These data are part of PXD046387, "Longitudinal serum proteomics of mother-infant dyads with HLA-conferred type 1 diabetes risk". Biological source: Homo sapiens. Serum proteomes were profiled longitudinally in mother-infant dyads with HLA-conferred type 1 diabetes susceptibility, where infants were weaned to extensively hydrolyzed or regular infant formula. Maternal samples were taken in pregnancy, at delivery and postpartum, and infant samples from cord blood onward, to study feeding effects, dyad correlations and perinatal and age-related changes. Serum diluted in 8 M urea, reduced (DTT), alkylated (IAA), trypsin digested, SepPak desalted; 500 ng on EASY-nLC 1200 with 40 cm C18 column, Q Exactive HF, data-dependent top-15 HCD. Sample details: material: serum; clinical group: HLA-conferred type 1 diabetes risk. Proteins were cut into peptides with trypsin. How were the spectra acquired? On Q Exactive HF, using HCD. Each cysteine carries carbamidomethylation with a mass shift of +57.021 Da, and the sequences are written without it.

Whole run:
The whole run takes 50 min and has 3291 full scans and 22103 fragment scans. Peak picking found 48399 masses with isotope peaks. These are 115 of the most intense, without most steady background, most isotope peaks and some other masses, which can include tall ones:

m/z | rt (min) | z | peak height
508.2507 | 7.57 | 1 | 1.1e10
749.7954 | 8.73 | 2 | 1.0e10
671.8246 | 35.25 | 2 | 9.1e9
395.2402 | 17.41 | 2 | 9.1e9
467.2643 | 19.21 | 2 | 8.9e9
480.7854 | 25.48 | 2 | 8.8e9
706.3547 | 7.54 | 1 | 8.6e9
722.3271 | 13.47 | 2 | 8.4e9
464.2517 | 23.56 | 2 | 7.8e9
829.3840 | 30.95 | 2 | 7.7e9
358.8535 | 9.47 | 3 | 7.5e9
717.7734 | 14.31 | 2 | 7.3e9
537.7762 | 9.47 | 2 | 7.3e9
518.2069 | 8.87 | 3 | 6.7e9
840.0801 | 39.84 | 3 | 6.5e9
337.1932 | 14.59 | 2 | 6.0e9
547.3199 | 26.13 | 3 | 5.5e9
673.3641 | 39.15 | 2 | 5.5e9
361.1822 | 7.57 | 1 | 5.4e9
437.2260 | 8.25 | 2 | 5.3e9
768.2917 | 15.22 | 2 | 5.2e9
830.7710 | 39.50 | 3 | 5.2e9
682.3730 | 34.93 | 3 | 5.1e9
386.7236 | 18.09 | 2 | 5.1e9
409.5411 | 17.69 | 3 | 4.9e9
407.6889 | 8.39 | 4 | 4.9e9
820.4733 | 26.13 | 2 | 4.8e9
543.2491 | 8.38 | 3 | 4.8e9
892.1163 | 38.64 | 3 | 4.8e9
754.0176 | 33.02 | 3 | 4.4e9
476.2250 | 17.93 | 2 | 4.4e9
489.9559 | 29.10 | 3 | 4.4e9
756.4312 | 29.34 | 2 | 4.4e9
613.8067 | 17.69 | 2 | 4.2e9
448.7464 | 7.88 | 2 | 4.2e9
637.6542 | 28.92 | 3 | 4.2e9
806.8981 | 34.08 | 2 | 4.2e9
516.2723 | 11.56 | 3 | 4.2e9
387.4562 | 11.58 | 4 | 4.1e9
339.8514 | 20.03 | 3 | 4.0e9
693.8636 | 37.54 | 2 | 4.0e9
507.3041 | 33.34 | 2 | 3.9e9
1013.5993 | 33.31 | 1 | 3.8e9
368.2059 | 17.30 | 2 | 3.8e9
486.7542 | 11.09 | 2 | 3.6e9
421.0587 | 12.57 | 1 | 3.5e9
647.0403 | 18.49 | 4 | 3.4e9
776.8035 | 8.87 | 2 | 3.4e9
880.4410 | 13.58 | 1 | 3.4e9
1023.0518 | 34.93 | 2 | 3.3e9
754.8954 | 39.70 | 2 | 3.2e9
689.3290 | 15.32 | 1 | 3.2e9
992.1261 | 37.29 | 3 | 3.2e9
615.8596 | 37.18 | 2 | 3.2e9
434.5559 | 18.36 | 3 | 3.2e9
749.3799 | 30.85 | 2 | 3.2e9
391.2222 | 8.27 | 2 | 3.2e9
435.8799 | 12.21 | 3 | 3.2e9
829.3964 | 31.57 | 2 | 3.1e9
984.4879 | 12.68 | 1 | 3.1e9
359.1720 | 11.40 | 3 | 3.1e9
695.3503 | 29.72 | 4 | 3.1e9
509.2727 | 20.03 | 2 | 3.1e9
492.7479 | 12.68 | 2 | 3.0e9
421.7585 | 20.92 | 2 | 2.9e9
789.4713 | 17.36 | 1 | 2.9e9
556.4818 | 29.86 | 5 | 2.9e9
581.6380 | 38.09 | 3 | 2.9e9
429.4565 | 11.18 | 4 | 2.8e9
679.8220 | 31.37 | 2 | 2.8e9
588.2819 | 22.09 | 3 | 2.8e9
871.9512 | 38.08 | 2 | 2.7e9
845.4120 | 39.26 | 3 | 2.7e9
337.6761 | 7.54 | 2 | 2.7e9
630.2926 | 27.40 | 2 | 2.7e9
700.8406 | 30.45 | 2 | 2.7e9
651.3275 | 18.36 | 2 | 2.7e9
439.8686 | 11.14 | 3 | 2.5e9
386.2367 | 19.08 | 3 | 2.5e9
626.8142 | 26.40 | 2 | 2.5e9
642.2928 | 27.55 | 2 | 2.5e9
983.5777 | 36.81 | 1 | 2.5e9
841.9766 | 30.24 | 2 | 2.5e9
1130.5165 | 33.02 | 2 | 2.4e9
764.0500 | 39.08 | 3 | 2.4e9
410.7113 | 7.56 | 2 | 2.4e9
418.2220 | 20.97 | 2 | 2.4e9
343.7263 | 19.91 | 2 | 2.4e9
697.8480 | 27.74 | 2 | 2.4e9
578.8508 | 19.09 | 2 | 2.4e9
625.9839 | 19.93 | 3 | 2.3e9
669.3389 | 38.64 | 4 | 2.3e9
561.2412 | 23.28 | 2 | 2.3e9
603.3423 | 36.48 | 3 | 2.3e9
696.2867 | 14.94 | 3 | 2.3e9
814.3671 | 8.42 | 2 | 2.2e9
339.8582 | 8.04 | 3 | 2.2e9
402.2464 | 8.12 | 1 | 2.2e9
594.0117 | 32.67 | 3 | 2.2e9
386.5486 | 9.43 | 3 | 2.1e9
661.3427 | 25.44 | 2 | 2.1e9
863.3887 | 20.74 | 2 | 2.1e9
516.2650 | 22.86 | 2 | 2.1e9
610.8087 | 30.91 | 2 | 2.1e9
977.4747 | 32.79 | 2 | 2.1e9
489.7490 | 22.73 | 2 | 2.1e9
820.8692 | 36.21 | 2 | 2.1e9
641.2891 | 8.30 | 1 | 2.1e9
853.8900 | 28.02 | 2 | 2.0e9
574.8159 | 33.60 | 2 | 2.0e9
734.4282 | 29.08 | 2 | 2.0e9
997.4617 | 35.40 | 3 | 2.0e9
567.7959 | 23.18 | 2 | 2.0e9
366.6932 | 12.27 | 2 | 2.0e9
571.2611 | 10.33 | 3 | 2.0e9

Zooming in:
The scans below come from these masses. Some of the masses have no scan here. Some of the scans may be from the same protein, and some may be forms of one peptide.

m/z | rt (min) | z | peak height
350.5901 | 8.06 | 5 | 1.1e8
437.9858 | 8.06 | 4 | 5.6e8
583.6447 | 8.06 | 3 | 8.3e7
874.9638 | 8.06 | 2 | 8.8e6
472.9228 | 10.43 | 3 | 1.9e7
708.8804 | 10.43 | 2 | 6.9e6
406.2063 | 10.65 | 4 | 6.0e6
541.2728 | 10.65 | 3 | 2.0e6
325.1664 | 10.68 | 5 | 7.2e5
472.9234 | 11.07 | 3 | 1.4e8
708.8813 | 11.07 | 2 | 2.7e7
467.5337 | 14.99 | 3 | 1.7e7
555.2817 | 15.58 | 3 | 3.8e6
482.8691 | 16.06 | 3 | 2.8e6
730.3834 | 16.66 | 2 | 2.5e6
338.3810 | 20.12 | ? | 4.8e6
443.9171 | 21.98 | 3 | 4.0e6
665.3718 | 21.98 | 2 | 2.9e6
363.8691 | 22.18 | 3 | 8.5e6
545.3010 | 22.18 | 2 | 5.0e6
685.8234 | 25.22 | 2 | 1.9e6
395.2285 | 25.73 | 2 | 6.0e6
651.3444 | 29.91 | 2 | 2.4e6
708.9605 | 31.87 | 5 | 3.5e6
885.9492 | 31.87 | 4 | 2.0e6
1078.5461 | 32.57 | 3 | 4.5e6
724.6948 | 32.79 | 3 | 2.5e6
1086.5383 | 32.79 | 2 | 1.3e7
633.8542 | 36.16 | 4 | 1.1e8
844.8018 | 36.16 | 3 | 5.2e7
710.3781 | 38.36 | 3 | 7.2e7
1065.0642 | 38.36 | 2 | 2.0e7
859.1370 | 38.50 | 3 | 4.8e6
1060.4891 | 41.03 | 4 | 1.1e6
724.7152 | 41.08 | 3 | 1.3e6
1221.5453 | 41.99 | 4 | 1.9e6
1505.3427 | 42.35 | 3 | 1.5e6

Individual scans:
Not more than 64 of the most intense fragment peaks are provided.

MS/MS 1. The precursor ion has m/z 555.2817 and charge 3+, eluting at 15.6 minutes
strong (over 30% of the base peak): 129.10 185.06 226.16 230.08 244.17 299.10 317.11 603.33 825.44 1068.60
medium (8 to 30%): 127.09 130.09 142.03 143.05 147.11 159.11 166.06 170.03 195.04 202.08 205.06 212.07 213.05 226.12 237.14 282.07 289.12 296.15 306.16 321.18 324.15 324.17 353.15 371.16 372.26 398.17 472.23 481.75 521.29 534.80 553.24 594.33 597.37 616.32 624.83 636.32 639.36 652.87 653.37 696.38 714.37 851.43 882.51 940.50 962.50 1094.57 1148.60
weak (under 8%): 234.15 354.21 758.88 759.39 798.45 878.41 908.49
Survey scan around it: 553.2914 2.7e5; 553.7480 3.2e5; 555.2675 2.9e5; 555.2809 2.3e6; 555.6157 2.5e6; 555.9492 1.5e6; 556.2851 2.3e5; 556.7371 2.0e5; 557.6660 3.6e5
Possible sequences: no peptide assigned

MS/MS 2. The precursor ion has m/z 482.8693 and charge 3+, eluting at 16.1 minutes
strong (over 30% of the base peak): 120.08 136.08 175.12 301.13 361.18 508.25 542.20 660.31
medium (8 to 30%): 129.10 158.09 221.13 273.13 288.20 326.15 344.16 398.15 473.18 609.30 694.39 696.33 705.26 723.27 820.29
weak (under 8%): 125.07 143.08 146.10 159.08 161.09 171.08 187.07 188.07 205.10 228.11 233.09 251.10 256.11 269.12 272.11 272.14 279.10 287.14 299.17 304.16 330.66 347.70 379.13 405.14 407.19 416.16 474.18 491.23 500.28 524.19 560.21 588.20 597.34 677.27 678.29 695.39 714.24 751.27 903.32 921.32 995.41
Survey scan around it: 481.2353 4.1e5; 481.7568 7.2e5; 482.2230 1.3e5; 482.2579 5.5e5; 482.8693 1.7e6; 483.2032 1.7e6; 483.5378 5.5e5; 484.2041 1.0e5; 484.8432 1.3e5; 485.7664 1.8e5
Possible sequences:
1) HYDGS[+27.9949]YSTFGER, probability 0.40
2) HYDGSYS[+27.9949]TFGER, probability 0.40
The peaks do not settle the modification site.
Protein: Alpha-2-macroglobulin (A2M, P01023), if the peptide is right
Peak assignments (top candidate):
- imm(F), 120.08
- imm(Y), 136.08
- y1-NH3, 158.09
- GE-CO internal, 159.08
- y1, 175.12
- GE internal, 187.07
- FG internal, 205.10
- YS-H2O internal, 233.09
- YS internal, 251.10
- a2, 273.13
- YD internal, 279.10
- y2-NH3, 287.14
- b2, 301.13
- y2, 304.16
- y3-NH3, 344.16
- y3, 361.18
- b3-H2O, 398.15
- b3, 416.16
- b4, 473.18
- y4-NH3, 491.23
- y4, 508.25
- a5, 560.21
- b5, 588.20
- y5, 609.30
- y6, 696.33
- a6, 723.27
- b6, 751.27
- b7-H2O, 820.29

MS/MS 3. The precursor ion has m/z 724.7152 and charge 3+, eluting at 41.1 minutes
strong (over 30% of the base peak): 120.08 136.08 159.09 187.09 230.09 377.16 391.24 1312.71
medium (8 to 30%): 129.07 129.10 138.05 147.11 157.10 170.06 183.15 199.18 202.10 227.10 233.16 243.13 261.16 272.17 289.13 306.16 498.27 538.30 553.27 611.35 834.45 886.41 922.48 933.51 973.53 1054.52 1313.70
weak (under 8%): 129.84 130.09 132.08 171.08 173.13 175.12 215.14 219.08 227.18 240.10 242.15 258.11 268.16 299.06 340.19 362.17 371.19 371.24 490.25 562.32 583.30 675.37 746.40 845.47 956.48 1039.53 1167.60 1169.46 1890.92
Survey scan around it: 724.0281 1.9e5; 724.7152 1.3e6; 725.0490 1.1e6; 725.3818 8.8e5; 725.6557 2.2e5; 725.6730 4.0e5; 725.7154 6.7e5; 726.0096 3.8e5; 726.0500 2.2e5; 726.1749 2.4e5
Possible sequences:
1) [+43.0058]-WFLLEQPEIQVAHFPFK, probability 0.85
Protein: Alpha-2-antiplasmin (SERPINF2, P08697)
Peak assignments:
- imm(F), 120.08
- y1-H2O, 129.10
- y1-NH3, 130.09
- y1, 147.11
- imm(W), 159.09
- a1, 202.10
- b1, 230.09
- PEI internal, 340.19
- LEQ internal, 371.19
- b2, 377.16
- y3, 391.24
- b3, 490.25
- y4, 538.30
- y5, 675.37
- y6, 746.40
- y7, 845.47
- y8-NH3, 956.48
- y8, 973.53
- y11, 1312.71

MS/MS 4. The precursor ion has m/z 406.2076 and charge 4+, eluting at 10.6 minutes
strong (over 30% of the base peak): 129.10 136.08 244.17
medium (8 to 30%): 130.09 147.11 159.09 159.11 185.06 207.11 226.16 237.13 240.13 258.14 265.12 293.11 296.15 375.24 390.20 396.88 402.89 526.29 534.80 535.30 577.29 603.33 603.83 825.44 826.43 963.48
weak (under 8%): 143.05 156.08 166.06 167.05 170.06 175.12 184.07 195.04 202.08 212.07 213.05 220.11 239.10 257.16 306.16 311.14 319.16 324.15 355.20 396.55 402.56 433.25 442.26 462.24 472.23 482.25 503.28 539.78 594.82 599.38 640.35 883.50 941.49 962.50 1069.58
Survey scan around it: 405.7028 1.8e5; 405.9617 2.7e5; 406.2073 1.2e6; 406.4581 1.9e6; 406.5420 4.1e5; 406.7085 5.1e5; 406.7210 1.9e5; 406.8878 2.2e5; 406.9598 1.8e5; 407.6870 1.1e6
Possible sequences:
1) DNSVHWERPQ[+0.9840]KPK, probability 0.85
Protein: Alpha-2-macroglobulin (A2M, P01023)
Peak assignments:
- y1-H2O, 129.10
- y1-NH3, 130.09
- y1, 147.11
- imm(W), 159.09
- a2, 202.08
- b2-H2O, 212.07
- b2-NH3, 213.05
- y2-H2O, 226.16
- y2, 244.17
- PQ[+0.9840]K internal, 355.20
- y9³⁺, 402.89
- y7-H2O²⁺, 433.25
- y7²⁺, 442.26
- WER internal, 472.23
- y8-H2O²⁺, 526.29
- y8²⁺, 535.30
- y9-H2O²⁺, 594.82
- y9²⁺, 603.83
- y7, 883.50
- y8, 1069.58

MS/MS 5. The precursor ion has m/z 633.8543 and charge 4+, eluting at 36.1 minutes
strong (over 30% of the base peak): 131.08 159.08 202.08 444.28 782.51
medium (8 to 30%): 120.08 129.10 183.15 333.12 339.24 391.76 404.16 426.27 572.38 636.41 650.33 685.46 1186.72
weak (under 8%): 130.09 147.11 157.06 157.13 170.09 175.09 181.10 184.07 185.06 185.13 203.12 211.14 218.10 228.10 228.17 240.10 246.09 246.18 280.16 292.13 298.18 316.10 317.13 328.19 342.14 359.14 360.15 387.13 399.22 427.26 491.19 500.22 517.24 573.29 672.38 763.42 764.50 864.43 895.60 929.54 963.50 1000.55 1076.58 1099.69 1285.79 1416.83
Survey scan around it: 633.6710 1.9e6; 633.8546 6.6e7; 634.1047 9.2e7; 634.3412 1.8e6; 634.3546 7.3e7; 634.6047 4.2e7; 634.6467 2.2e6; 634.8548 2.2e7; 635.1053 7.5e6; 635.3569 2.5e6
Possible sequences:
1) SASNMAIVDVKMVSGFIPLKPTVK, probability 0.99
Protein: Alpha-2-macroglobulin (A2M, P01023)
Peak assignments:
- imm(F), 120.08
- y1-H2O, 129.10
- y1-NH3, 130.09
- a2, 131.08
- y1, 147.11
- AI-CO internal, 157.13
- b2, 159.08
- IP-CO internal, 183.15
- SN-H2O internal, 184.07
- AI internal, 185.13
- SN internal, 202.08
- IP internal, 211.14
- NM-CO internal, 218.10
- b3-H2O, 228.10
- y2-H2O, 228.17
- NM internal, 246.09
- y2, 246.18
- PTV-H2O internal, 280.16
- SGF internal, 292.13
- PTV internal, 298.18
- NMA internal, 317.13
- IVD internal, 328.19
- SNM internal, 333.12
- PLK internal, 339.24
- b4-H2O, 342.14
- b4, 360.15
- y7²⁺, 391.76
- ASNM internal, 404.16
- y4-H2O, 426.27
- y4, 444.28
- b5, 491.19
- y5, 572.38
- PLKPTV internal, 636.41
- y6, 685.46
- y7-H2O, 764.50
- y7, 782.51
- y8, 895.60
- y17²⁺, 929.54
- y10, 1099.69
- y11, 1186.72
- y12, 1285.79
- y13, 1416.83

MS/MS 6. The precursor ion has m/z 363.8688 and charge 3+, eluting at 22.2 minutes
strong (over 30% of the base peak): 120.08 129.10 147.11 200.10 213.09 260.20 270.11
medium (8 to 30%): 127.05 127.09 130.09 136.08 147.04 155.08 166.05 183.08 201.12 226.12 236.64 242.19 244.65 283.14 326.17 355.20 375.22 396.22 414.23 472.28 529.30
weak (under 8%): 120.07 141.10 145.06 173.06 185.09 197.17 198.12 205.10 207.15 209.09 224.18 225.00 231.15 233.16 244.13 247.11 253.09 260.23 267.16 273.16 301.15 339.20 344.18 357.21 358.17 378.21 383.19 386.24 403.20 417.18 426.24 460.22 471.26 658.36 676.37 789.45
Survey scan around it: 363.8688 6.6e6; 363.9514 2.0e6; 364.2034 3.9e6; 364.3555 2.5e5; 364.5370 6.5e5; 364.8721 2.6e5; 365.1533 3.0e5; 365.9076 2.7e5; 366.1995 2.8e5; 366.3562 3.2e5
Possible sequences:
1) GDKLFGPDLK, probability 0.99
Protein: Alpha-2-antiplasmin (SERPINF2, P08697)
Peak assignments:
- imm(F), 120.08
- GP-CO internal, 127.09
- y1-H2O, 129.10
- y1-NH3, 130.09
- a2, 145.06
- y1, 147.11
- GP internal, 155.08
- b2, 173.06
- PD-CO internal, 185.09
- FG internal, 205.10
- PD internal, 213.09
- y4²⁺, 236.64
- y2-H2O, 242.19
- DK internal, 244.13
- y2, 260.20
- GPD internal, 270.11
- a3, 273.16
- b3-H2O, 283.14
- b3, 301.15
- PDL internal, 326.17
- y3-H2O, 357.21
- y3, 375.22
- GPDL internal, 383.19
- a4, 386.24
- b4-H2O, 396.22
- b4, 414.23
- FGPD internal, 417.18
- y4, 472.28
- y5, 529.30
- y6-H2O, 658.36
- y6, 676.37
- y7, 789.45

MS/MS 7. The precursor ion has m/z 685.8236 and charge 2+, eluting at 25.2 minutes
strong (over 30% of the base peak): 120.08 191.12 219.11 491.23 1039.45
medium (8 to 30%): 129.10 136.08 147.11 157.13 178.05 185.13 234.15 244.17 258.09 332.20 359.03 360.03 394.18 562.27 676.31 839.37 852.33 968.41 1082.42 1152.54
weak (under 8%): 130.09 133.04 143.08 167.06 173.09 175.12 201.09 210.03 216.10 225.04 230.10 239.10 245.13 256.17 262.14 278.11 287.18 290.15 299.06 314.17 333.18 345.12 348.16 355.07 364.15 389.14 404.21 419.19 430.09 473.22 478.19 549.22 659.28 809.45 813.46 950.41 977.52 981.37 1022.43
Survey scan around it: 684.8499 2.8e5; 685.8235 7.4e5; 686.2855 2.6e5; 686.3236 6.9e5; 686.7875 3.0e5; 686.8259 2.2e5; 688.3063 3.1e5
Possible sequences:
1) FAIAEYNAPCSK, probability 0.99
Protein: Alpha-2-macroglobulin (A2M, P01023)
Peak assignments:
- imm(F), 120.08
- y1-H2O, 129.10
- y1-NH3, 130.09
- imm(C(cam)), 133.04
- imm(Y), 136.08
- y1, 147.11
- AI-CO internal, 157.13
- AE-CO internal, 173.09
- AI internal, 185.13
- a2, 191.12
- AE internal, 201.09
- b2, 219.11
- PC-CO internal, 230.10
- y2, 234.15
- AIA internal, 256.17
- PC internal, 258.09
- YN internal, 278.11
- IAE internal, 314.17
- b3, 332.20
- PCS internal, 345.12
- AEY internal, 364.15
- y3, 394.18
- y4-H2O, 473.22
- AEYN internal, 478.19
- y4, 491.23
- y5, 562.27
- y6-NH3, 659.28
- y6, 676.31
- y7, 839.37
- y8-H2O, 950.41
- y8, 968.41
- y9-NH3, 1022.43
- y9, 1039.45
- y10, 1152.54

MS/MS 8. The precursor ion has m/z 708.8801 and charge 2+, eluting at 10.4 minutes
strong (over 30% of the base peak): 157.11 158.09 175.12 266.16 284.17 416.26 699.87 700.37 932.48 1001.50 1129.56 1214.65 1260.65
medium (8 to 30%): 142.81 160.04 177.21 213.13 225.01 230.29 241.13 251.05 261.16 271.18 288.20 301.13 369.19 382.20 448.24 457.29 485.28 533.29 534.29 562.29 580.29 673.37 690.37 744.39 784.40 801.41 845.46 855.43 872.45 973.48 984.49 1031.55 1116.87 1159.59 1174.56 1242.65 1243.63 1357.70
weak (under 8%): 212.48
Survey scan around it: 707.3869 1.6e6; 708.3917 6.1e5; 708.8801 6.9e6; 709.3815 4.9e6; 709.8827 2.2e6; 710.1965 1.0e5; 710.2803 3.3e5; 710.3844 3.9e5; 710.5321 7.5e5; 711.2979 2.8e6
Possible sequences:
1) RTQVSTQAEQLR, probability 0.99
Protein: Apolipoprotein A-IV (APOA4, P06727)
Peak assignments:
- y1-H2O, 157.11
- y1-NH3, 158.09
- y1, 175.12
- b2-NH3, 241.13
- y2-NH3, 271.18
- y2, 288.20
- b3-NH3, 369.19
- y3, 416.26
- a4, 457.29
- b4, 485.28
- b6, 673.37
- p-H2O²⁺, 699.87
- p-NH3²⁺, 700.37
- y6, 744.39
- b7-NH3, 784.40
- b7, 801.41
- b8-NH3, 855.43
- b8, 872.45
- y8, 932.48
- b9-NH3, 984.49
- b9, 1001.50
- y9, 1031.55
- b10, 1129.56
- y10, 1159.59
- a11, 1214.65
- b11, 1242.65
- y11-NH3, 1243.63
- y11, 1260.65

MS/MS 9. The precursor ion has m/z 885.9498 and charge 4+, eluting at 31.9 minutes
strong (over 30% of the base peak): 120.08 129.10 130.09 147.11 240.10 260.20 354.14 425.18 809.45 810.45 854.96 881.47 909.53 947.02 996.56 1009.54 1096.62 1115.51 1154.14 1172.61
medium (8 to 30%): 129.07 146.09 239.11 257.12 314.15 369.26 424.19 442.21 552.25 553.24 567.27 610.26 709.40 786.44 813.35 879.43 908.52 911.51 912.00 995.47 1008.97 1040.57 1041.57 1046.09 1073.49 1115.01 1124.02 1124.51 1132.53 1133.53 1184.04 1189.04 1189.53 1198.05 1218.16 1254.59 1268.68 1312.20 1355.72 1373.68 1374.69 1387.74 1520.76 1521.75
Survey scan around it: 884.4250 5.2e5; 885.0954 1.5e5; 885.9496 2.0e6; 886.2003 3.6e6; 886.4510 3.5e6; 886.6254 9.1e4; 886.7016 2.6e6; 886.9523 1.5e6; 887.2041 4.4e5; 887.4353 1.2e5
Possible sequences:
1) QQNAQGGFSSTQDTVVALHALSKYGAATFTRTGK, probability 0.99
Protein: Alpha-2-macroglobulin (A2M, P01023)
Peak assignments:
- imm(F), 120.08
- GA internal, 129.07
- y1-H2O, 129.10
- y1-NH3, 130.09
- y1, 147.11
- b2-H2O, 239.11
- b2-NH3, 240.10
- b2, 257.12
- QNA internal, 314.15
- b3-NH3, 354.14
- b4-H2O, 424.19
- b4-NH3, 425.18
- b4, 442.21
- b5-H2O, 552.25
- b5-NH3, 553.24
- b6-NH3, 610.26
- y6, 709.40
- y15²⁺, 786.44
- y7, 810.45
- y16²⁺, 854.96
- y17²⁺, 911.51
- y18²⁺, 947.02
- y19²⁺, 996.56
- y10, 1009.54
- y20²⁺, 1046.09
- y21²⁺, 1096.62
- y22²⁺, 1154.14
- y11, 1172.61
- y23²⁺, 1218.16
- y24²⁺, 1268.68
- y25²⁺, 1312.20
- y26²⁺, 1355.72
- y13, 1387.74

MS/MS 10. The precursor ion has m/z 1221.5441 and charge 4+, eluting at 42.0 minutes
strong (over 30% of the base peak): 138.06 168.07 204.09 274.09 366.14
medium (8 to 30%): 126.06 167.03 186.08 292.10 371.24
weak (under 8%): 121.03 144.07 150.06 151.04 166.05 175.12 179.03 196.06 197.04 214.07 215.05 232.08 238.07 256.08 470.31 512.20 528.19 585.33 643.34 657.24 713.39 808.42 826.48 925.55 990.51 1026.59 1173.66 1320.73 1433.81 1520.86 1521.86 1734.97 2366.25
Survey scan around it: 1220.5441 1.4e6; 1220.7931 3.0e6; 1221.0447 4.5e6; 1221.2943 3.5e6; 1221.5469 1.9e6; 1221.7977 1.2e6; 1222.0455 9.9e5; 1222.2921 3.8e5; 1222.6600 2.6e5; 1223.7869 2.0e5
Possible sequences: not identified

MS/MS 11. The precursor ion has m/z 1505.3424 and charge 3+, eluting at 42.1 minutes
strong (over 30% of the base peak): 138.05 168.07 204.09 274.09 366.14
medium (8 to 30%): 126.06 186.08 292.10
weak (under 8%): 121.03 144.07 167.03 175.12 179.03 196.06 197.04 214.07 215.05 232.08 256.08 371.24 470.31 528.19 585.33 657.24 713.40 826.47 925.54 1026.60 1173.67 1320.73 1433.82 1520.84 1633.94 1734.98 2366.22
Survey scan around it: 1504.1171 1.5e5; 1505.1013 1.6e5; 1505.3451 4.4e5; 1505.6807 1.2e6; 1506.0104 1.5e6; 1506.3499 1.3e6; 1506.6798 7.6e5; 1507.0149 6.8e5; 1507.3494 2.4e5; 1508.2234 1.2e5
Possible sequences: unidentified

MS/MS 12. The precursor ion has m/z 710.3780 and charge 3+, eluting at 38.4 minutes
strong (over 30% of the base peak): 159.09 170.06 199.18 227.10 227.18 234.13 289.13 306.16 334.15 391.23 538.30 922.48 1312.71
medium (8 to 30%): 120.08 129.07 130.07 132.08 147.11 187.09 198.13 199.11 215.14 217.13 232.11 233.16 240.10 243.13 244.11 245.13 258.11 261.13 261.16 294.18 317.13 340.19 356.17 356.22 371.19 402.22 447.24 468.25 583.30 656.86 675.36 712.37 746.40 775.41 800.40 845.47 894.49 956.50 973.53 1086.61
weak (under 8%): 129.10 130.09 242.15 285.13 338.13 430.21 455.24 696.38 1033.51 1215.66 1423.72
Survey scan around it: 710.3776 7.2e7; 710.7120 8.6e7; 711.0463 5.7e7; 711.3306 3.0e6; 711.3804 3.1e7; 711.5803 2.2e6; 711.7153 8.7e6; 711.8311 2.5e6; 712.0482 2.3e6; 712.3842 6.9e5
Against scan 3, the neutral mass is about 43.01 Da lighter. The peaks in common include that scan's y1, y3, y4, y5, y6, y7, y8 and y11. Moved by the same mass: scan 3's b2 to 334.15, b3 to 447.24.
Possible sequences:
1) WFLLEQPEIQVAHFPFK, probability 0.99
Protein: Alpha-2-antiplasmin (SERPINF2, P08697)
Peak assignments:
- imm(F), 120.08
- y1-H2O, 129.10
- y1-NH3, 130.09
- y1, 147.11
- imm(W), 159.09
- PE-CO internal, 199.11
- LL-CO internal, 199.18
- LE-CO internal, 215.14
- PE internal, 227.10
- LL internal, 227.18
- FL-CO internal, 233.16
- EQ-H2O internal, 240.10
- IQ internal, 242.15
- LE internal, 243.13
- EQ internal, 258.11
- FL internal, 261.16
- HF internal, 285.13
- y2, 294.18
- a2, 306.16
- b2, 334.15
- PEI internal, 340.19
- AHF internal, 356.17
- LLE internal, 356.22
- LEQ internal, 371.19
- y3, 391.23
- b3, 447.24
- VAHF internal, 455.24
- LEQP internal, 468.25
- y4, 538.30
- y11²⁺, 656.86
- y5, 675.36
- y12-NH3²⁺, 712.37
- y6, 746.40
- b6-NH3, 800.40
- y7, 845.47
- y8-NH3, 956.50
- y8, 973.53
- y9, 1086.61
- y10, 1215.66
- y11, 1312.71

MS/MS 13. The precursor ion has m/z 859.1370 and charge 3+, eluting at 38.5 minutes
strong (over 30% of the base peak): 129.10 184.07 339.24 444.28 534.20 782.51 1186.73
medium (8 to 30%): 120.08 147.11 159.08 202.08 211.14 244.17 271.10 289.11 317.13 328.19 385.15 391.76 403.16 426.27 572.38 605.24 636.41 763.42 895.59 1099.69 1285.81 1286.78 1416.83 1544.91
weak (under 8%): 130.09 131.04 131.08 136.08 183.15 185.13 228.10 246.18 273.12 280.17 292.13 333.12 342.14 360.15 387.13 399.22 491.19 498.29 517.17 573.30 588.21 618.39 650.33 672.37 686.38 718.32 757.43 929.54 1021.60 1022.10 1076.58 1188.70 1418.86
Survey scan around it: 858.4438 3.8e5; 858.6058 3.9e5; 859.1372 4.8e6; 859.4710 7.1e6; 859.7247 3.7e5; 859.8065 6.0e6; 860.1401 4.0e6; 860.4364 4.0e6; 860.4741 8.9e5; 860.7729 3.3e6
Against scan 5, the neutral mass is about 43.00 Da heavier. The peaks in common include that scan's y7, y7²⁺, y8, y10, y11, y12, y13 and y17²⁺. Shifted by that mass: that scan's b2 to 202.08, b4 to 403.16, b5 to 534.20.
Possible sequences:
1) [+43.0058]-SASNMAIVDVKMVSGFIPLKPTVK, probability 0.90
Protein: Alpha-2-macroglobulin (A2M, P01023)
Peak assignments:
- imm(F), 120.08
- y1-H2O, 129.10
- y1-NH3, 130.09
- b1, 131.04
- AS-CO internal, 131.08
- y1, 147.11
- AS internal, 159.08
- IP-CO internal, 183.15
- b2-H2O, 184.07
- AI internal, 185.13
- b2, 202.08
- IP internal, 211.14
- y2, 246.18
- b3-H2O, 271.10
- ASN internal, 273.12
- b3, 289.11
- SGF internal, 292.13
- NMA internal, 317.13
- IVD internal, 328.19
- SNM internal, 333.12
- PLK internal, 339.24
- b4-H2O, 385.15
- y7²⁺, 391.76
- AIVD internal, 399.22
- b4, 403.16
- y4-H2O, 426.27
- y4, 444.28
- b5-NH3, 517.17
- b5, 534.20
- y5, 572.38
- b6-NH3, 588.21
- b6, 605.24
- PLKPTV internal, 636.41
- b7, 718.32
- y7, 782.51
- y8, 895.59
- y17²⁺, 929.54
- y19²⁺, 1021.60
- y19²⁺ iso1, 1022.10
- y10, 1099.69
- y11, 1186.73
- y12, 1285.81
- y13, 1416.83
- y14, 1544.91

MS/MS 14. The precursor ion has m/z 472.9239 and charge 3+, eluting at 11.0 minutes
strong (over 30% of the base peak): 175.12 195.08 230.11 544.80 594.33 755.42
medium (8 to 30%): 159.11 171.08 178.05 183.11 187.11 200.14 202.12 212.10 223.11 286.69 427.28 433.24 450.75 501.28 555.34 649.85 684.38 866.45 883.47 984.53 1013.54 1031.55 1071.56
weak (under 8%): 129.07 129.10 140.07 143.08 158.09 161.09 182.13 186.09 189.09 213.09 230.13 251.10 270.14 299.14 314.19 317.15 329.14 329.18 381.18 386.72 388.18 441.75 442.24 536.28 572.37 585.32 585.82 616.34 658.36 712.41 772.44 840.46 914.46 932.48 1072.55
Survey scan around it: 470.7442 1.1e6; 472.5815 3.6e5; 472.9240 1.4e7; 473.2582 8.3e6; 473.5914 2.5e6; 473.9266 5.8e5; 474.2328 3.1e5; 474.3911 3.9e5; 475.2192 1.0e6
Possible sequences:
1) TQVSTQAEQLRR, probability 0.99
Protein: Apolipoprotein A-IV (APOA4, P06727)
Peak assignments:
- y1-NH3, 158.09
- VS-CO internal, 159.11
- ST-CO internal, 161.09
- ST-H2O internal, 171.08
- y1, 175.12
- VS internal, 187.11
- ST internal, 189.09
- a2, 202.12
- b2-H2O, 212.10
- b2-NH3, 213.09
- b2, 230.11
- y4²⁺, 286.69
- STQ-H2O internal, 299.14
- y2-NH3, 314.19
- STQ internal, 317.15
- QAE internal, 329.14
- b3, 329.18
- y6²⁺, 386.72
- STQA internal, 388.18
- y3-NH3, 427.28
- y7-H2O²⁺, 441.75
- y7-NH3²⁺, 442.24
- y7²⁺, 450.75
- y8²⁺, 501.28
- y9-NH3²⁺, 536.28
- y9²⁺, 544.80
- y4-NH3, 555.34
- y10-H2O²⁺, 585.32
- y10²⁺, 594.33
- y11-NH3²⁺, 649.85
- y11²⁺, 658.36
- y5-NH3, 684.38
- y6-NH3, 755.42
- y6, 772.44
- y7-NH3, 883.47
- y8-NH3, 984.53
- y9-NH3, 1071.56

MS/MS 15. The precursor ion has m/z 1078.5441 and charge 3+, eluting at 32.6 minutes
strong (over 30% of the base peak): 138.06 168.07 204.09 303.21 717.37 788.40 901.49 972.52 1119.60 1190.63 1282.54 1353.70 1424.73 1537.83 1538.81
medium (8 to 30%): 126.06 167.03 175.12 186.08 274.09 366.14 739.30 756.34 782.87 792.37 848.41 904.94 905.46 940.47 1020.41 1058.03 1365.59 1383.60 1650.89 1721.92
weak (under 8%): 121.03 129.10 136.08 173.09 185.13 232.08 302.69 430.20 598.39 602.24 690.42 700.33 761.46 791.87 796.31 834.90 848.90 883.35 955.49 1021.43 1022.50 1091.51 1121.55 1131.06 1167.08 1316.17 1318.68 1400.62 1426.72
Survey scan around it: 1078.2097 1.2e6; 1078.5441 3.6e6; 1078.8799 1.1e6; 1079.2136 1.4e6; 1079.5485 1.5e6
Possible sequences:
1) TAQEGDHGSHVYTKALLAYAFALAGNQDKR at M+1, probability 0.99
Protein: Alpha-2-macroglobulin (A2M, P01023)
Peak assignments:
- imm(Y), 136.08
- b2, 173.09
- y1, 175.12
- AL internal, 185.13
- y2, 303.21
- b6, 602.24
- y6-NH3, 700.33
- y6, 717.37
- b7, 739.30
- b14²⁺, 756.34
- b15-H2O²⁺, 782.87
- y7, 788.40
- b15²⁺, 791.87
- b15²⁺ iso1, 792.37
- b8, 796.31
- b16²⁺, 848.41
- b9, 883.35
- y8, 901.49
- b17²⁺, 904.94
- b18²⁺, 940.47
- y9-NH3, 955.49
- y9, 972.52
- b10, 1020.41
- y10, 1119.60
- b21²⁺, 1131.06
- y11, 1190.63
- b12, 1282.54
- y24²⁺, 1316.17
- y12, 1353.70
- b13-H2O, 1365.59
- b13, 1383.60
- y13, 1424.73
- y14, 1537.83
- y15, 1650.89
- y16, 1721.92

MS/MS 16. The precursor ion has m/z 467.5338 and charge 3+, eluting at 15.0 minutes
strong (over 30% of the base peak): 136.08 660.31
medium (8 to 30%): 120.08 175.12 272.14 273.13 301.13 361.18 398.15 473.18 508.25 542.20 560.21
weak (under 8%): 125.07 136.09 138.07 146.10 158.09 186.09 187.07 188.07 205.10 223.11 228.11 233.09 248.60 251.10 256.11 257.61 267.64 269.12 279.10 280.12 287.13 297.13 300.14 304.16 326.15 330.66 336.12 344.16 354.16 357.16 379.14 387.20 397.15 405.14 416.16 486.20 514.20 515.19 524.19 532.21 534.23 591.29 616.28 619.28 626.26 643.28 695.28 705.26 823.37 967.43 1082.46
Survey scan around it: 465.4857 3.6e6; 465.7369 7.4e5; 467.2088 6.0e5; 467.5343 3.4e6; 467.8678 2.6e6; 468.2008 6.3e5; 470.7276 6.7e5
Possible sequences:
1) HYDGSYST[-18.0106]FGER, probability 0.75
2) HYDGSYS[-18.0106]TFGER, probability 0.10
The peaks do not settle the modification site.
Protein: Alpha-2-macroglobulin (A2M, P01023)
Peak assignments (top candidate):
- imm(F), 120.08
- imm(Y), 136.08
- y1-NH3, 158.09
- y1, 175.12
- GE internal, 187.07
- FG internal, 205.10
- SY-CO internal, 223.11
- SY-H2O internal, 233.09
- SY internal, 251.10
- a2, 273.13
- YD internal, 279.10
- y2-NH3, 287.13
- b2, 301.13
- y2, 304.16
- y6-H2O²⁺, 330.66
- YDG internal, 336.12
- y3-NH3, 344.16
- y3, 361.18
- b3-H2O, 398.15
- b3, 416.16
- b4, 473.18
- y4, 508.25
- a5, 532.21
- b5-H2O, 542.20
- b5, 560.21
- y5, 591.29
- y6-H2O, 660.31
- b6-H2O, 705.26
- y7-H2O, 823.37
- y9-H2O, 967.43
- y10-H2O, 1082.46

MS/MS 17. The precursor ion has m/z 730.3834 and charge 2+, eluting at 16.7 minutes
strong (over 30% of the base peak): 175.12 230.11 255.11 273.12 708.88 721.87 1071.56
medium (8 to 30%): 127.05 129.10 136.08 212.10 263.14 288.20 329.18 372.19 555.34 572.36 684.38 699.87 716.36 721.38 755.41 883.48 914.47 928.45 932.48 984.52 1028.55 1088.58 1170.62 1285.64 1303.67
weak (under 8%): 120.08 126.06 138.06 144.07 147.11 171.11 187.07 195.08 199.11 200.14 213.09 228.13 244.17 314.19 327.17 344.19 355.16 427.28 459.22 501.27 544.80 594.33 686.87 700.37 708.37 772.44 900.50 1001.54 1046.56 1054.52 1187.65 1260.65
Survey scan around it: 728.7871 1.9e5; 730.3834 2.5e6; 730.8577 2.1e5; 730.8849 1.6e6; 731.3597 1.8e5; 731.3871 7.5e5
Against scan 14, the neutral mass is about 43.00 Da heavier. Shared peaks include that scan's y1, y6, y8²⁺, y9²⁺ and y10²⁺. Moved by the same mass: scan 14's b2 to 273.12, b3 to 372.19.
Possible sequences:
1) [+43.0058]-TQVSTQAEQLRR, probability 0.90
Protein: Apolipoprotein A-IV (APOA4, P06727)
Peak assignments:
- y1, 175.12
- QV-CO internal, 200.14
- TQ-H2O internal, 212.10
- QV internal, 228.13
- TQ internal, 230.11
- b2-H2O, 255.11
- b2, 273.12
- y2-NH3, 314.19
- a3, 344.19
- b3-NH3, 355.16
- b3, 372.19
- y3-NH3, 427.28
- b4, 459.22
- y8²⁺, 501.27
- y9²⁺, 544.80
- y4-NH3, 555.34
- y4, 572.36
- y10²⁺, 594.33
- y5-NH3, 684.38
- p-H2O²⁺, 721.38
- p-NH3²⁺, 721.87
- y6-NH3, 755.41
- y6, 772.44
- y7-NH3, 883.48
- y7, 900.50
- y8-NH3, 984.52
- y8, 1001.54
- y9-NH3, 1071.56
- y9, 1088.58
- y10-NH3, 1170.62
- y10, 1187.65
- b11, 1285.64

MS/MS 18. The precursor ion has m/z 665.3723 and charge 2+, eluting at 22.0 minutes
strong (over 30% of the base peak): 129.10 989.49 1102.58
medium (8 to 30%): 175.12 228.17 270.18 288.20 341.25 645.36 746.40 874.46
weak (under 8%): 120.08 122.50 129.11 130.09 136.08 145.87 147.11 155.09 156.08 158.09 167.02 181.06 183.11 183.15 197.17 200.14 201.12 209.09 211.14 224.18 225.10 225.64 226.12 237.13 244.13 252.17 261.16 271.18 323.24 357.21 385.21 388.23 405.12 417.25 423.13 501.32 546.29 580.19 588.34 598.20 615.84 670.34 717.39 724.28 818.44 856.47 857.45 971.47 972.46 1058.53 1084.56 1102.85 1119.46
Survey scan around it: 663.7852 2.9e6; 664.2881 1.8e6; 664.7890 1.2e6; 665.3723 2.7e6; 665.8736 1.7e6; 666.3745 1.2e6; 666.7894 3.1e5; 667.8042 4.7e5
Possible sequences:
1) VKIDQTVEELR, probability 0.99
Protein: Apolipoprotein A-IV (APOA4, P06727)
Peak assignments:
- imm(R), 129.11
- y1-NH3, 158.09
- y1, 175.12
- TV-H2O internal, 183.11
- TV internal, 201.12
- b2-NH3, 211.14
- b2, 228.17
- y2-NH3, 271.18
- y2, 288.20
- b3-H2O, 323.24
- b3, 341.25
- KID internal, 357.21
- y3, 417.25
- y4, 546.29
- y10²⁺, 615.84
- y5, 645.36
- y6, 746.40
- y7, 874.46
- y8-NH3, 972.46
- y8, 989.49
- y9-H2O, 1084.56
- y9, 1102.58

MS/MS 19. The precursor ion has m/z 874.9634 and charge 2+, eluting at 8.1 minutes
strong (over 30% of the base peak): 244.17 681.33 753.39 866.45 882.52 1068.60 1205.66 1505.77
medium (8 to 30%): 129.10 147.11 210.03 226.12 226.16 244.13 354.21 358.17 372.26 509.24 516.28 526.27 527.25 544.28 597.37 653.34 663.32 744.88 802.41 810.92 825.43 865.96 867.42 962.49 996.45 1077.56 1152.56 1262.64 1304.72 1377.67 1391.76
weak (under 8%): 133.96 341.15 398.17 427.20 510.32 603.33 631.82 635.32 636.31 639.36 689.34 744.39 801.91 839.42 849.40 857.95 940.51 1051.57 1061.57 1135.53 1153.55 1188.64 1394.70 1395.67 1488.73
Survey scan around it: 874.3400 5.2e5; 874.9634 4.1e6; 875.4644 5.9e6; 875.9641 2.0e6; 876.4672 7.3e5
Possible sequences:
1) KDNSVHWERPQKPK, probability 0.99
Protein: Alpha-2-macroglobulin (A2M, P01023)
Peak assignments:
- y1-H2O, 129.10
- y1, 147.11
- b2-H2O, 226.12
- y2-H2O, 226.16
- b2, 244.13
- y2, 244.17
- b3-NH3, 341.15
- PQK internal, 354.21
- b3, 358.17
- y3, 372.26
- b4-H2O, 427.20
- RPQK internal, 510.32
- a5, 516.28
- b5-H2O, 526.27
- b5-NH3, 527.25
- b5, 544.28
- y5, 597.37
- y9²⁺, 603.33
- a6, 653.34
- b6-H2O, 663.32
- b6, 681.33
- b11²⁺, 689.34
- b12-H2O²⁺, 744.39
- b12-NH3²⁺, 744.88
- b12²⁺, 753.39
- b13²⁺, 801.91
- y13-NH3²⁺, 802.41
- y13²⁺, 810.92
- a7, 839.42
- b7-H2O, 849.40
- p-H2O²⁺, 865.96
- p-NH3²⁺, 866.45
- b7, 867.42
- y7, 882.52
- b8, 996.45
- y8-NH3, 1051.57
- y8, 1068.60
- b9-NH3, 1135.53
- b9, 1152.56
- y9-NH3, 1188.64
- y9, 1205.66
- y10, 1304.72
- b11, 1377.67
- y11, 1391.76
- b12-NH3, 1488.73
- b12, 1505.77

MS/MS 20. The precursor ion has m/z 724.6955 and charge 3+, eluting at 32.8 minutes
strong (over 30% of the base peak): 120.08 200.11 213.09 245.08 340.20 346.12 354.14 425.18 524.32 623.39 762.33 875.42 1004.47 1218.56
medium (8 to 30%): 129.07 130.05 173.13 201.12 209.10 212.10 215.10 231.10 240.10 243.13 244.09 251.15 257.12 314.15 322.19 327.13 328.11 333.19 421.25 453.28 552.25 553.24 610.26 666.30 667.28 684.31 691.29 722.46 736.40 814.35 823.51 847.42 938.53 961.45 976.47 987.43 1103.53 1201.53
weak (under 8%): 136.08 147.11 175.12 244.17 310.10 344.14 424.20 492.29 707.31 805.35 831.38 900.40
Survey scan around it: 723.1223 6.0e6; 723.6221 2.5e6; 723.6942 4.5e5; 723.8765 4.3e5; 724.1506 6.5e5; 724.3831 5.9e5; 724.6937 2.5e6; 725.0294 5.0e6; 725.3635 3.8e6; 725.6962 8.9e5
Possible sequences:
1) QQNAQGGFSSTQDTVVALHAL, probability 0.99
Protein: Alpha-2-macroglobulin (A2M, P01023) (or a close relative)
Peak assignments:
- imm(F), 120.08
- TV-CO internal, 173.13
- TV internal, 201.12
- HA internal, 209.10
- b2-NH3, 240.10
- QD internal, 244.09
- LH internal, 251.15
- b2, 257.12
- QNA internal, 314.15
- y3-H2O, 322.19
- y3, 340.20
- b3-NH3, 354.14
- VALH internal, 421.25
- b4-H2O, 424.20
- b4-NH3, 425.18
- y4, 453.28
- y5, 524.32
- b5-H2O, 552.25
- b5-NH3, 553.24
- b6-NH3, 610.26
- y6, 623.39
- b7-H2O, 666.30
- b7-NH3, 667.28
- b7, 684.31
- y7, 722.46
- b8-NH3, 814.35
- y8, 823.51
- b8, 831.38
- b9-H2O, 900.40
- y9, 938.53
- b19-H2O²⁺, 976.47
- b10-H2O, 987.43

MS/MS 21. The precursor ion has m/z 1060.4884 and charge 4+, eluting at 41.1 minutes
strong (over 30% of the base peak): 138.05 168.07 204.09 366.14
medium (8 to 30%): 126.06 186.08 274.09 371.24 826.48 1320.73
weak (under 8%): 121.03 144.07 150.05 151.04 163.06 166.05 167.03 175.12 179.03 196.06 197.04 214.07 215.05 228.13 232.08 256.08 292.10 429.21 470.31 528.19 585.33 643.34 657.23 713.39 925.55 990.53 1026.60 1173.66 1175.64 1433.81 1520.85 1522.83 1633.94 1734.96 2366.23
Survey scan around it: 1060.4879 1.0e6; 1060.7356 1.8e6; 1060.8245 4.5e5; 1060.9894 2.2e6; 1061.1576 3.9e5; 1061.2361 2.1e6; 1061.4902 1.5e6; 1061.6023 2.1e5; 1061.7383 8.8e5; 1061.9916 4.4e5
Possible sequences: unassigned

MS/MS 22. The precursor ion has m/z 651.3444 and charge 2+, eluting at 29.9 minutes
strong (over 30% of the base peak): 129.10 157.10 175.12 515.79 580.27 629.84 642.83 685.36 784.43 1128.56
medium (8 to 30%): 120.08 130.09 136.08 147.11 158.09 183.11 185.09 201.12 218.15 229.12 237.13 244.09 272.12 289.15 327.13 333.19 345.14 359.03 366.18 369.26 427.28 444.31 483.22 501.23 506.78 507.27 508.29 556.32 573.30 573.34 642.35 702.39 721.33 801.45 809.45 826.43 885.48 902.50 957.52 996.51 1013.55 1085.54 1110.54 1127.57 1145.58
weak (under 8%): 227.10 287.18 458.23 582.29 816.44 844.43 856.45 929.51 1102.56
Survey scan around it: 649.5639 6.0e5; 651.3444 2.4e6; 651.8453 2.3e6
Possible sequences:
1) [+43.0058]-IDQTVEELRR, probability 0.90
Protein: Apolipoprotein A-IV (APOA4, P06727)
Peak assignments:
- a1, 129.10
- b1, 157.10
- y1-NH3, 158.09
- y1, 175.12
- TV-H2O internal, 183.11
- TV internal, 201.12
- VE internal, 229.12
- DQ internal, 244.09
- b2, 272.12
- DQT-H2O internal, 327.13
- DQT internal, 345.14
- y3-NH3, 427.28
- y3, 444.31
- QTVE internal, 458.23
- b4-H2O, 483.22
- b4, 501.23
- y8-H2O²⁺, 506.78
- y8-NH3²⁺, 507.27
- y8²⁺, 515.79
- y4-NH3, 556.32
- y9²⁺, 573.30
- y4, 573.34
- b5-H2O, 582.29
- p-NH3²⁺, 642.83
- y5-NH3, 685.36
- y5, 702.39
- y6-NH3, 784.43
- y6, 801.45
- y7-NH3, 885.48
- y7, 902.50
- y8-NH3, 1013.55
- b9-NH3, 1110.54
- b9, 1127.57
- y9-NH3, 1128.56
- y9, 1145.58

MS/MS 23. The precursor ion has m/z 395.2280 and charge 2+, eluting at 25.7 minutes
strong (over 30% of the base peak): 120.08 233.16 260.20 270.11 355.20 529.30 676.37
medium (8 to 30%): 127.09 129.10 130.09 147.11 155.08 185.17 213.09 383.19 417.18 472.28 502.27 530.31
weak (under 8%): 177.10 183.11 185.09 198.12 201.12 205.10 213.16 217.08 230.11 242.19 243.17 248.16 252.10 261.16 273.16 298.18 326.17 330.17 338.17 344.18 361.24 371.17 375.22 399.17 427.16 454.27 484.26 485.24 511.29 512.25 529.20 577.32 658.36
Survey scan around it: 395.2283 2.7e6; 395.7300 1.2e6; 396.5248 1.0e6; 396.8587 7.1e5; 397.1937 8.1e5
Relative to scan 6, the neutral mass is about 300.14 Da lighter. The peaks in common include that scan's y1, y2, y3, y4, y5 and y6.
Possible sequences:
1) LFGPDLK, probability 0.99
Protein: Alpha-2-antiplasmin (SERPINF2, P08697)
Peak assignments:
- imm(F), 120.08
- GP-CO internal, 127.09
- y1-H2O, 129.10
- y1-NH3, 130.09
- y1, 147.11
- GP internal, 155.08
- FG-CO internal, 177.10
- PD-CO internal, 185.09
- FG internal, 205.10
- PD internal, 213.09
- a2, 233.16
- y2-H2O, 242.19
- y2-NH3, 243.17
- y2, 260.20
- b2, 261.16
- GPD internal, 270.11
- PDL internal, 326.17
- y3, 375.22
- GPDL internal, 383.19
- FGPD internal, 417.18
- y4-H2O, 454.27
- y4, 472.28
- y5-H2O, 511.29
- b5-H2O, 512.25
- y5, 529.30
- y6-H2O, 658.36
- y6, 676.37

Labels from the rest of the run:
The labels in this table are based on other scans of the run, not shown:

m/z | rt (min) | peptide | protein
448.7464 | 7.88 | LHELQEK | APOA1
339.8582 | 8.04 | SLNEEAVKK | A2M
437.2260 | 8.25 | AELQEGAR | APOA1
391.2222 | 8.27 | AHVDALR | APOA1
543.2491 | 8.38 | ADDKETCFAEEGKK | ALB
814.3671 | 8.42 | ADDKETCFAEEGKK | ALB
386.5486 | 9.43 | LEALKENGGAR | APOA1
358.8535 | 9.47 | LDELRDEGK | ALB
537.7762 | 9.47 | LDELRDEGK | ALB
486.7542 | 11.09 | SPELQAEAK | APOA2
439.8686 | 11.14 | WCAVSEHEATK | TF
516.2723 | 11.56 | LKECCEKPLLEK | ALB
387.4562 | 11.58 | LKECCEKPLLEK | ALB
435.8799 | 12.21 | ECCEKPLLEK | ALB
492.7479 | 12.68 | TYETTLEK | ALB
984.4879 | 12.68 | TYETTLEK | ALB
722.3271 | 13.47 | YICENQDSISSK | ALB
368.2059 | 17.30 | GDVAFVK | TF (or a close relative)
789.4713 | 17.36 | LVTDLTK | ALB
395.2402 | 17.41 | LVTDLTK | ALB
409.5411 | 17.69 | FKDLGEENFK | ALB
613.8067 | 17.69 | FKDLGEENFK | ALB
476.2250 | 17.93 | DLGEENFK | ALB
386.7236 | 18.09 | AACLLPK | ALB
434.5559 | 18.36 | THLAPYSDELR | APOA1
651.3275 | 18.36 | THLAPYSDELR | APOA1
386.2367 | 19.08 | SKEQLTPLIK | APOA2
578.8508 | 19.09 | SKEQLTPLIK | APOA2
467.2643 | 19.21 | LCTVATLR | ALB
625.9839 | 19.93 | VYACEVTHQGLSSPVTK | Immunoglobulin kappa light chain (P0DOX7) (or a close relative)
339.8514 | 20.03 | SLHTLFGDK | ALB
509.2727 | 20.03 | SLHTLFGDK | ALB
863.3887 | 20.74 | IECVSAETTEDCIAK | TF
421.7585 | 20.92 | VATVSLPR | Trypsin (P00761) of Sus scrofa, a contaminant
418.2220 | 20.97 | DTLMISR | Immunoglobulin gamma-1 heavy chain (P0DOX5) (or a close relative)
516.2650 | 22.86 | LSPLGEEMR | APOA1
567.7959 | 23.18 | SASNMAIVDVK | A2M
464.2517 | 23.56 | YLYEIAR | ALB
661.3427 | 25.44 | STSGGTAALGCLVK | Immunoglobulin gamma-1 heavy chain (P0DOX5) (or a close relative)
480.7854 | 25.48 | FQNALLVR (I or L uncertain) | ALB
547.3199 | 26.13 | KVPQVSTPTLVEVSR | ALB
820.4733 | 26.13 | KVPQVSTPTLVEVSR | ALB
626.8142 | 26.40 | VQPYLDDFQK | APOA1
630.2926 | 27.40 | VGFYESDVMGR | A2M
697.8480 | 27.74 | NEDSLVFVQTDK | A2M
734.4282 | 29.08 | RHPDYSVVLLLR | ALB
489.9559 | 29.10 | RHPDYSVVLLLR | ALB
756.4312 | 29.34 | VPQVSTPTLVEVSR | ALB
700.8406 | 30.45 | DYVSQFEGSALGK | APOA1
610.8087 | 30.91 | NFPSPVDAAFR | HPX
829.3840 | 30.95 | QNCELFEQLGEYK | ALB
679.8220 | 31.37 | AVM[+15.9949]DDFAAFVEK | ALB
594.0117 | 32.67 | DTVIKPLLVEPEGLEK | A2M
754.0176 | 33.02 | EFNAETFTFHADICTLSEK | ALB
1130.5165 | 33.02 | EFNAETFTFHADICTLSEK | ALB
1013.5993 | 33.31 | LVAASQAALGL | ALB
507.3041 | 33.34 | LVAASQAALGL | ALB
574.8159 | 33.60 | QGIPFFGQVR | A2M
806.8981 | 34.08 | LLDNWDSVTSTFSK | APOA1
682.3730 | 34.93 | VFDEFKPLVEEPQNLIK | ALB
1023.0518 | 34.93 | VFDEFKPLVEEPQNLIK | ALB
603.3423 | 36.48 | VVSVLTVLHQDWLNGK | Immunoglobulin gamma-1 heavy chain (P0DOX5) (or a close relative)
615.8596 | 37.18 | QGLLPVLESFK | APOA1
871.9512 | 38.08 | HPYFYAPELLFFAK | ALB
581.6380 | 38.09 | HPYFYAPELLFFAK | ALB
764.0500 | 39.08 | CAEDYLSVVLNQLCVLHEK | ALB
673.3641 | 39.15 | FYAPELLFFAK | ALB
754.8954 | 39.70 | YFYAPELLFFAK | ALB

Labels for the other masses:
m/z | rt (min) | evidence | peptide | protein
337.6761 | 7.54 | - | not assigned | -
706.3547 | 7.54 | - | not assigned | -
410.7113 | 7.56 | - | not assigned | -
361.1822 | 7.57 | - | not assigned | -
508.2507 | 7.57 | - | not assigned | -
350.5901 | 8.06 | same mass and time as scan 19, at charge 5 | KDNSVHWERPQKPK | A2M
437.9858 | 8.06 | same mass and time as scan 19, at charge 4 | KDNSVHWERPQKPK | A2M
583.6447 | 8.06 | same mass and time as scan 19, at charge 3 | KDNSVHWERPQKPK | A2M
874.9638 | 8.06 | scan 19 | KDNSVHWERPQKPK | A2M
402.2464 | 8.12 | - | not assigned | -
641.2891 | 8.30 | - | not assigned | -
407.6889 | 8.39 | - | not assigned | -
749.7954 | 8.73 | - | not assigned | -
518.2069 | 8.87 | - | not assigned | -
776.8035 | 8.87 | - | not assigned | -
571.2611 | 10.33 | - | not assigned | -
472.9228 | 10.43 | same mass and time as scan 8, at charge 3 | RTQVSTQAEQLR | APOA4
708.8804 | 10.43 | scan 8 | RTQVSTQAEQLR | APOA4
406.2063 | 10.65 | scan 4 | DNSVHWERPQ[+0.9840]KPK | A2M
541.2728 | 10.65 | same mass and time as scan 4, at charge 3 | DNSVHWERPQ[+0.9840]KPK | A2M
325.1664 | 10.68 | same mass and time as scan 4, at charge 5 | DNSVHWERPQ[+0.9840]KPK | A2M
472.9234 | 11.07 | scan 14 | TQVSTQAEQLRR | APOA4
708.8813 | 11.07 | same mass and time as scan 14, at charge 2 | TQVSTQAEQLRR | APOA4
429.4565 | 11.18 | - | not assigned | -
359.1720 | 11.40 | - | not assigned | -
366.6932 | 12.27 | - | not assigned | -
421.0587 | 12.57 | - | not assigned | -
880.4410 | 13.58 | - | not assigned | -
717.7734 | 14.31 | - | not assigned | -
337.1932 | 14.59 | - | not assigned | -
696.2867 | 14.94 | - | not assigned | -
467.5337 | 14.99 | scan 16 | HYDGSYST[-18.0106]FGER (site uncertain) | A2M
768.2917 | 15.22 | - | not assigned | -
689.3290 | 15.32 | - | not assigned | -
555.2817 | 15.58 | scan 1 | not assigned | -
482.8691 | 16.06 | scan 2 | HYDGS[+27.9949]YSTFGER (only a guess) | A2M, if the peptide is right
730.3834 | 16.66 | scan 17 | [+43.0058]-TQVSTQAEQLRR | APOA4
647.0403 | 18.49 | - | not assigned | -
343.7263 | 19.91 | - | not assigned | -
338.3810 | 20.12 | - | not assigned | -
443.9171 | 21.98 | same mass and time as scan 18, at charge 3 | VKIDQTVEELR | APOA4
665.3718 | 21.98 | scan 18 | VKIDQTVEELR | APOA4
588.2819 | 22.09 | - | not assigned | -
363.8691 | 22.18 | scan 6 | GDKLFGPDLK | SERPINF2
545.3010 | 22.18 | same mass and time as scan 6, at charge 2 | GDKLFGPDLK | SERPINF2
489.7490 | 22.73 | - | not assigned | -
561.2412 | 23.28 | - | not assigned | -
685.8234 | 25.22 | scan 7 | FAIAEYNAPCSK | A2M
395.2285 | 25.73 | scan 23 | LFGPDLK | SERPINF2
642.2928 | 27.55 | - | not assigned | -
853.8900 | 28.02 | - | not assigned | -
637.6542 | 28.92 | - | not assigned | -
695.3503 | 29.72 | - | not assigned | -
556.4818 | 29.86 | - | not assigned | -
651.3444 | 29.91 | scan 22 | [+43.0058]-IDQTVEELRR | APOA4
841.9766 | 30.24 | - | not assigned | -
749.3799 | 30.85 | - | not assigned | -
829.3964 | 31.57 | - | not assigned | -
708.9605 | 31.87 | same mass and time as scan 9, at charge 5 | QQNAQGGFSSTQDTVVALHALSKYGAATFTRTGK | A2M
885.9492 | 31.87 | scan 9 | QQNAQGGFSSTQDTVVALHALSKYGAATFTRTGK | A2M
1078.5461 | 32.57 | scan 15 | TAQEGDHGSHVYTKALLAYAFALAGNQDKR at M+1 | A2M
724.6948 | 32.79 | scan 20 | QQNAQGGFSSTQDTVVALHAL | A2M (or a close relative)
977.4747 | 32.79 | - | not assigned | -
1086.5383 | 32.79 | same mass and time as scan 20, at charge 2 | QQNAQGGFSSTQDTVVALHAL | A2M (or a close relative)
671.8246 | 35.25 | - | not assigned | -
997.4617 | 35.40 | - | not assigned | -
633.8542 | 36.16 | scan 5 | SASNMAIVDVKMVSGFIPLKPTVK | A2M
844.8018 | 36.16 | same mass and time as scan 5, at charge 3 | SASNMAIVDVKMVSGFIPLKPTVK | A2M
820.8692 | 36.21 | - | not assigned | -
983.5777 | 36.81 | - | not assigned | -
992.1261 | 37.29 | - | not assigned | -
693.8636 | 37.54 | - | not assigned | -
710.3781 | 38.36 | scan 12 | WFLLEQPEIQVAHFPFK | SERPINF2
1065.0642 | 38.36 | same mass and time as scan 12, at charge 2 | WFLLEQPEIQVAHFPFK | SERPINF2
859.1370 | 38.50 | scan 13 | [+43.0058]-SASNMAIVDVKMVSGFIPLKPTVK | A2M
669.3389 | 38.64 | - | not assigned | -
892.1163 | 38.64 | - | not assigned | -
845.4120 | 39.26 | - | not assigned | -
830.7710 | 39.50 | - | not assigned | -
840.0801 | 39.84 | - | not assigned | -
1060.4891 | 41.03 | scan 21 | not assigned | -
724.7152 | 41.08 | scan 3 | [+43.0058]-WFLLEQPEIQVAHFPFK | SERPINF2
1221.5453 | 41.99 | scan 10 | not assigned | -
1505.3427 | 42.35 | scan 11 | not assigned | -

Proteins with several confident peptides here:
- Scans 3, 6, 12 and 23: 3 peptides of Alpha-2-antiplasmin (SERPINF2, P08697). These scans cover residues 277-293 and 466-475 of its 491 residues.
- Scans 4, 5, 7, 9, 13, 15, 16, 19 and 20: 8 peptides of Alpha-2-macroglobulin (A2M, P01023). These scans cover residues 1020-1031, 1134-1163, 1177-1190, 1241-1274, 1374-1397 and 1458-1469 of its 1474 residues. 1 of the peptides could also come from a close relative. Scan 2 may belong here too.
- Scans 8, 14, 17, 18 and 22: 4 peptides of Apolipoprotein A-IV (APOA4, P06727). These scans cover residues 143-155 and 210-221 of its 396 residues.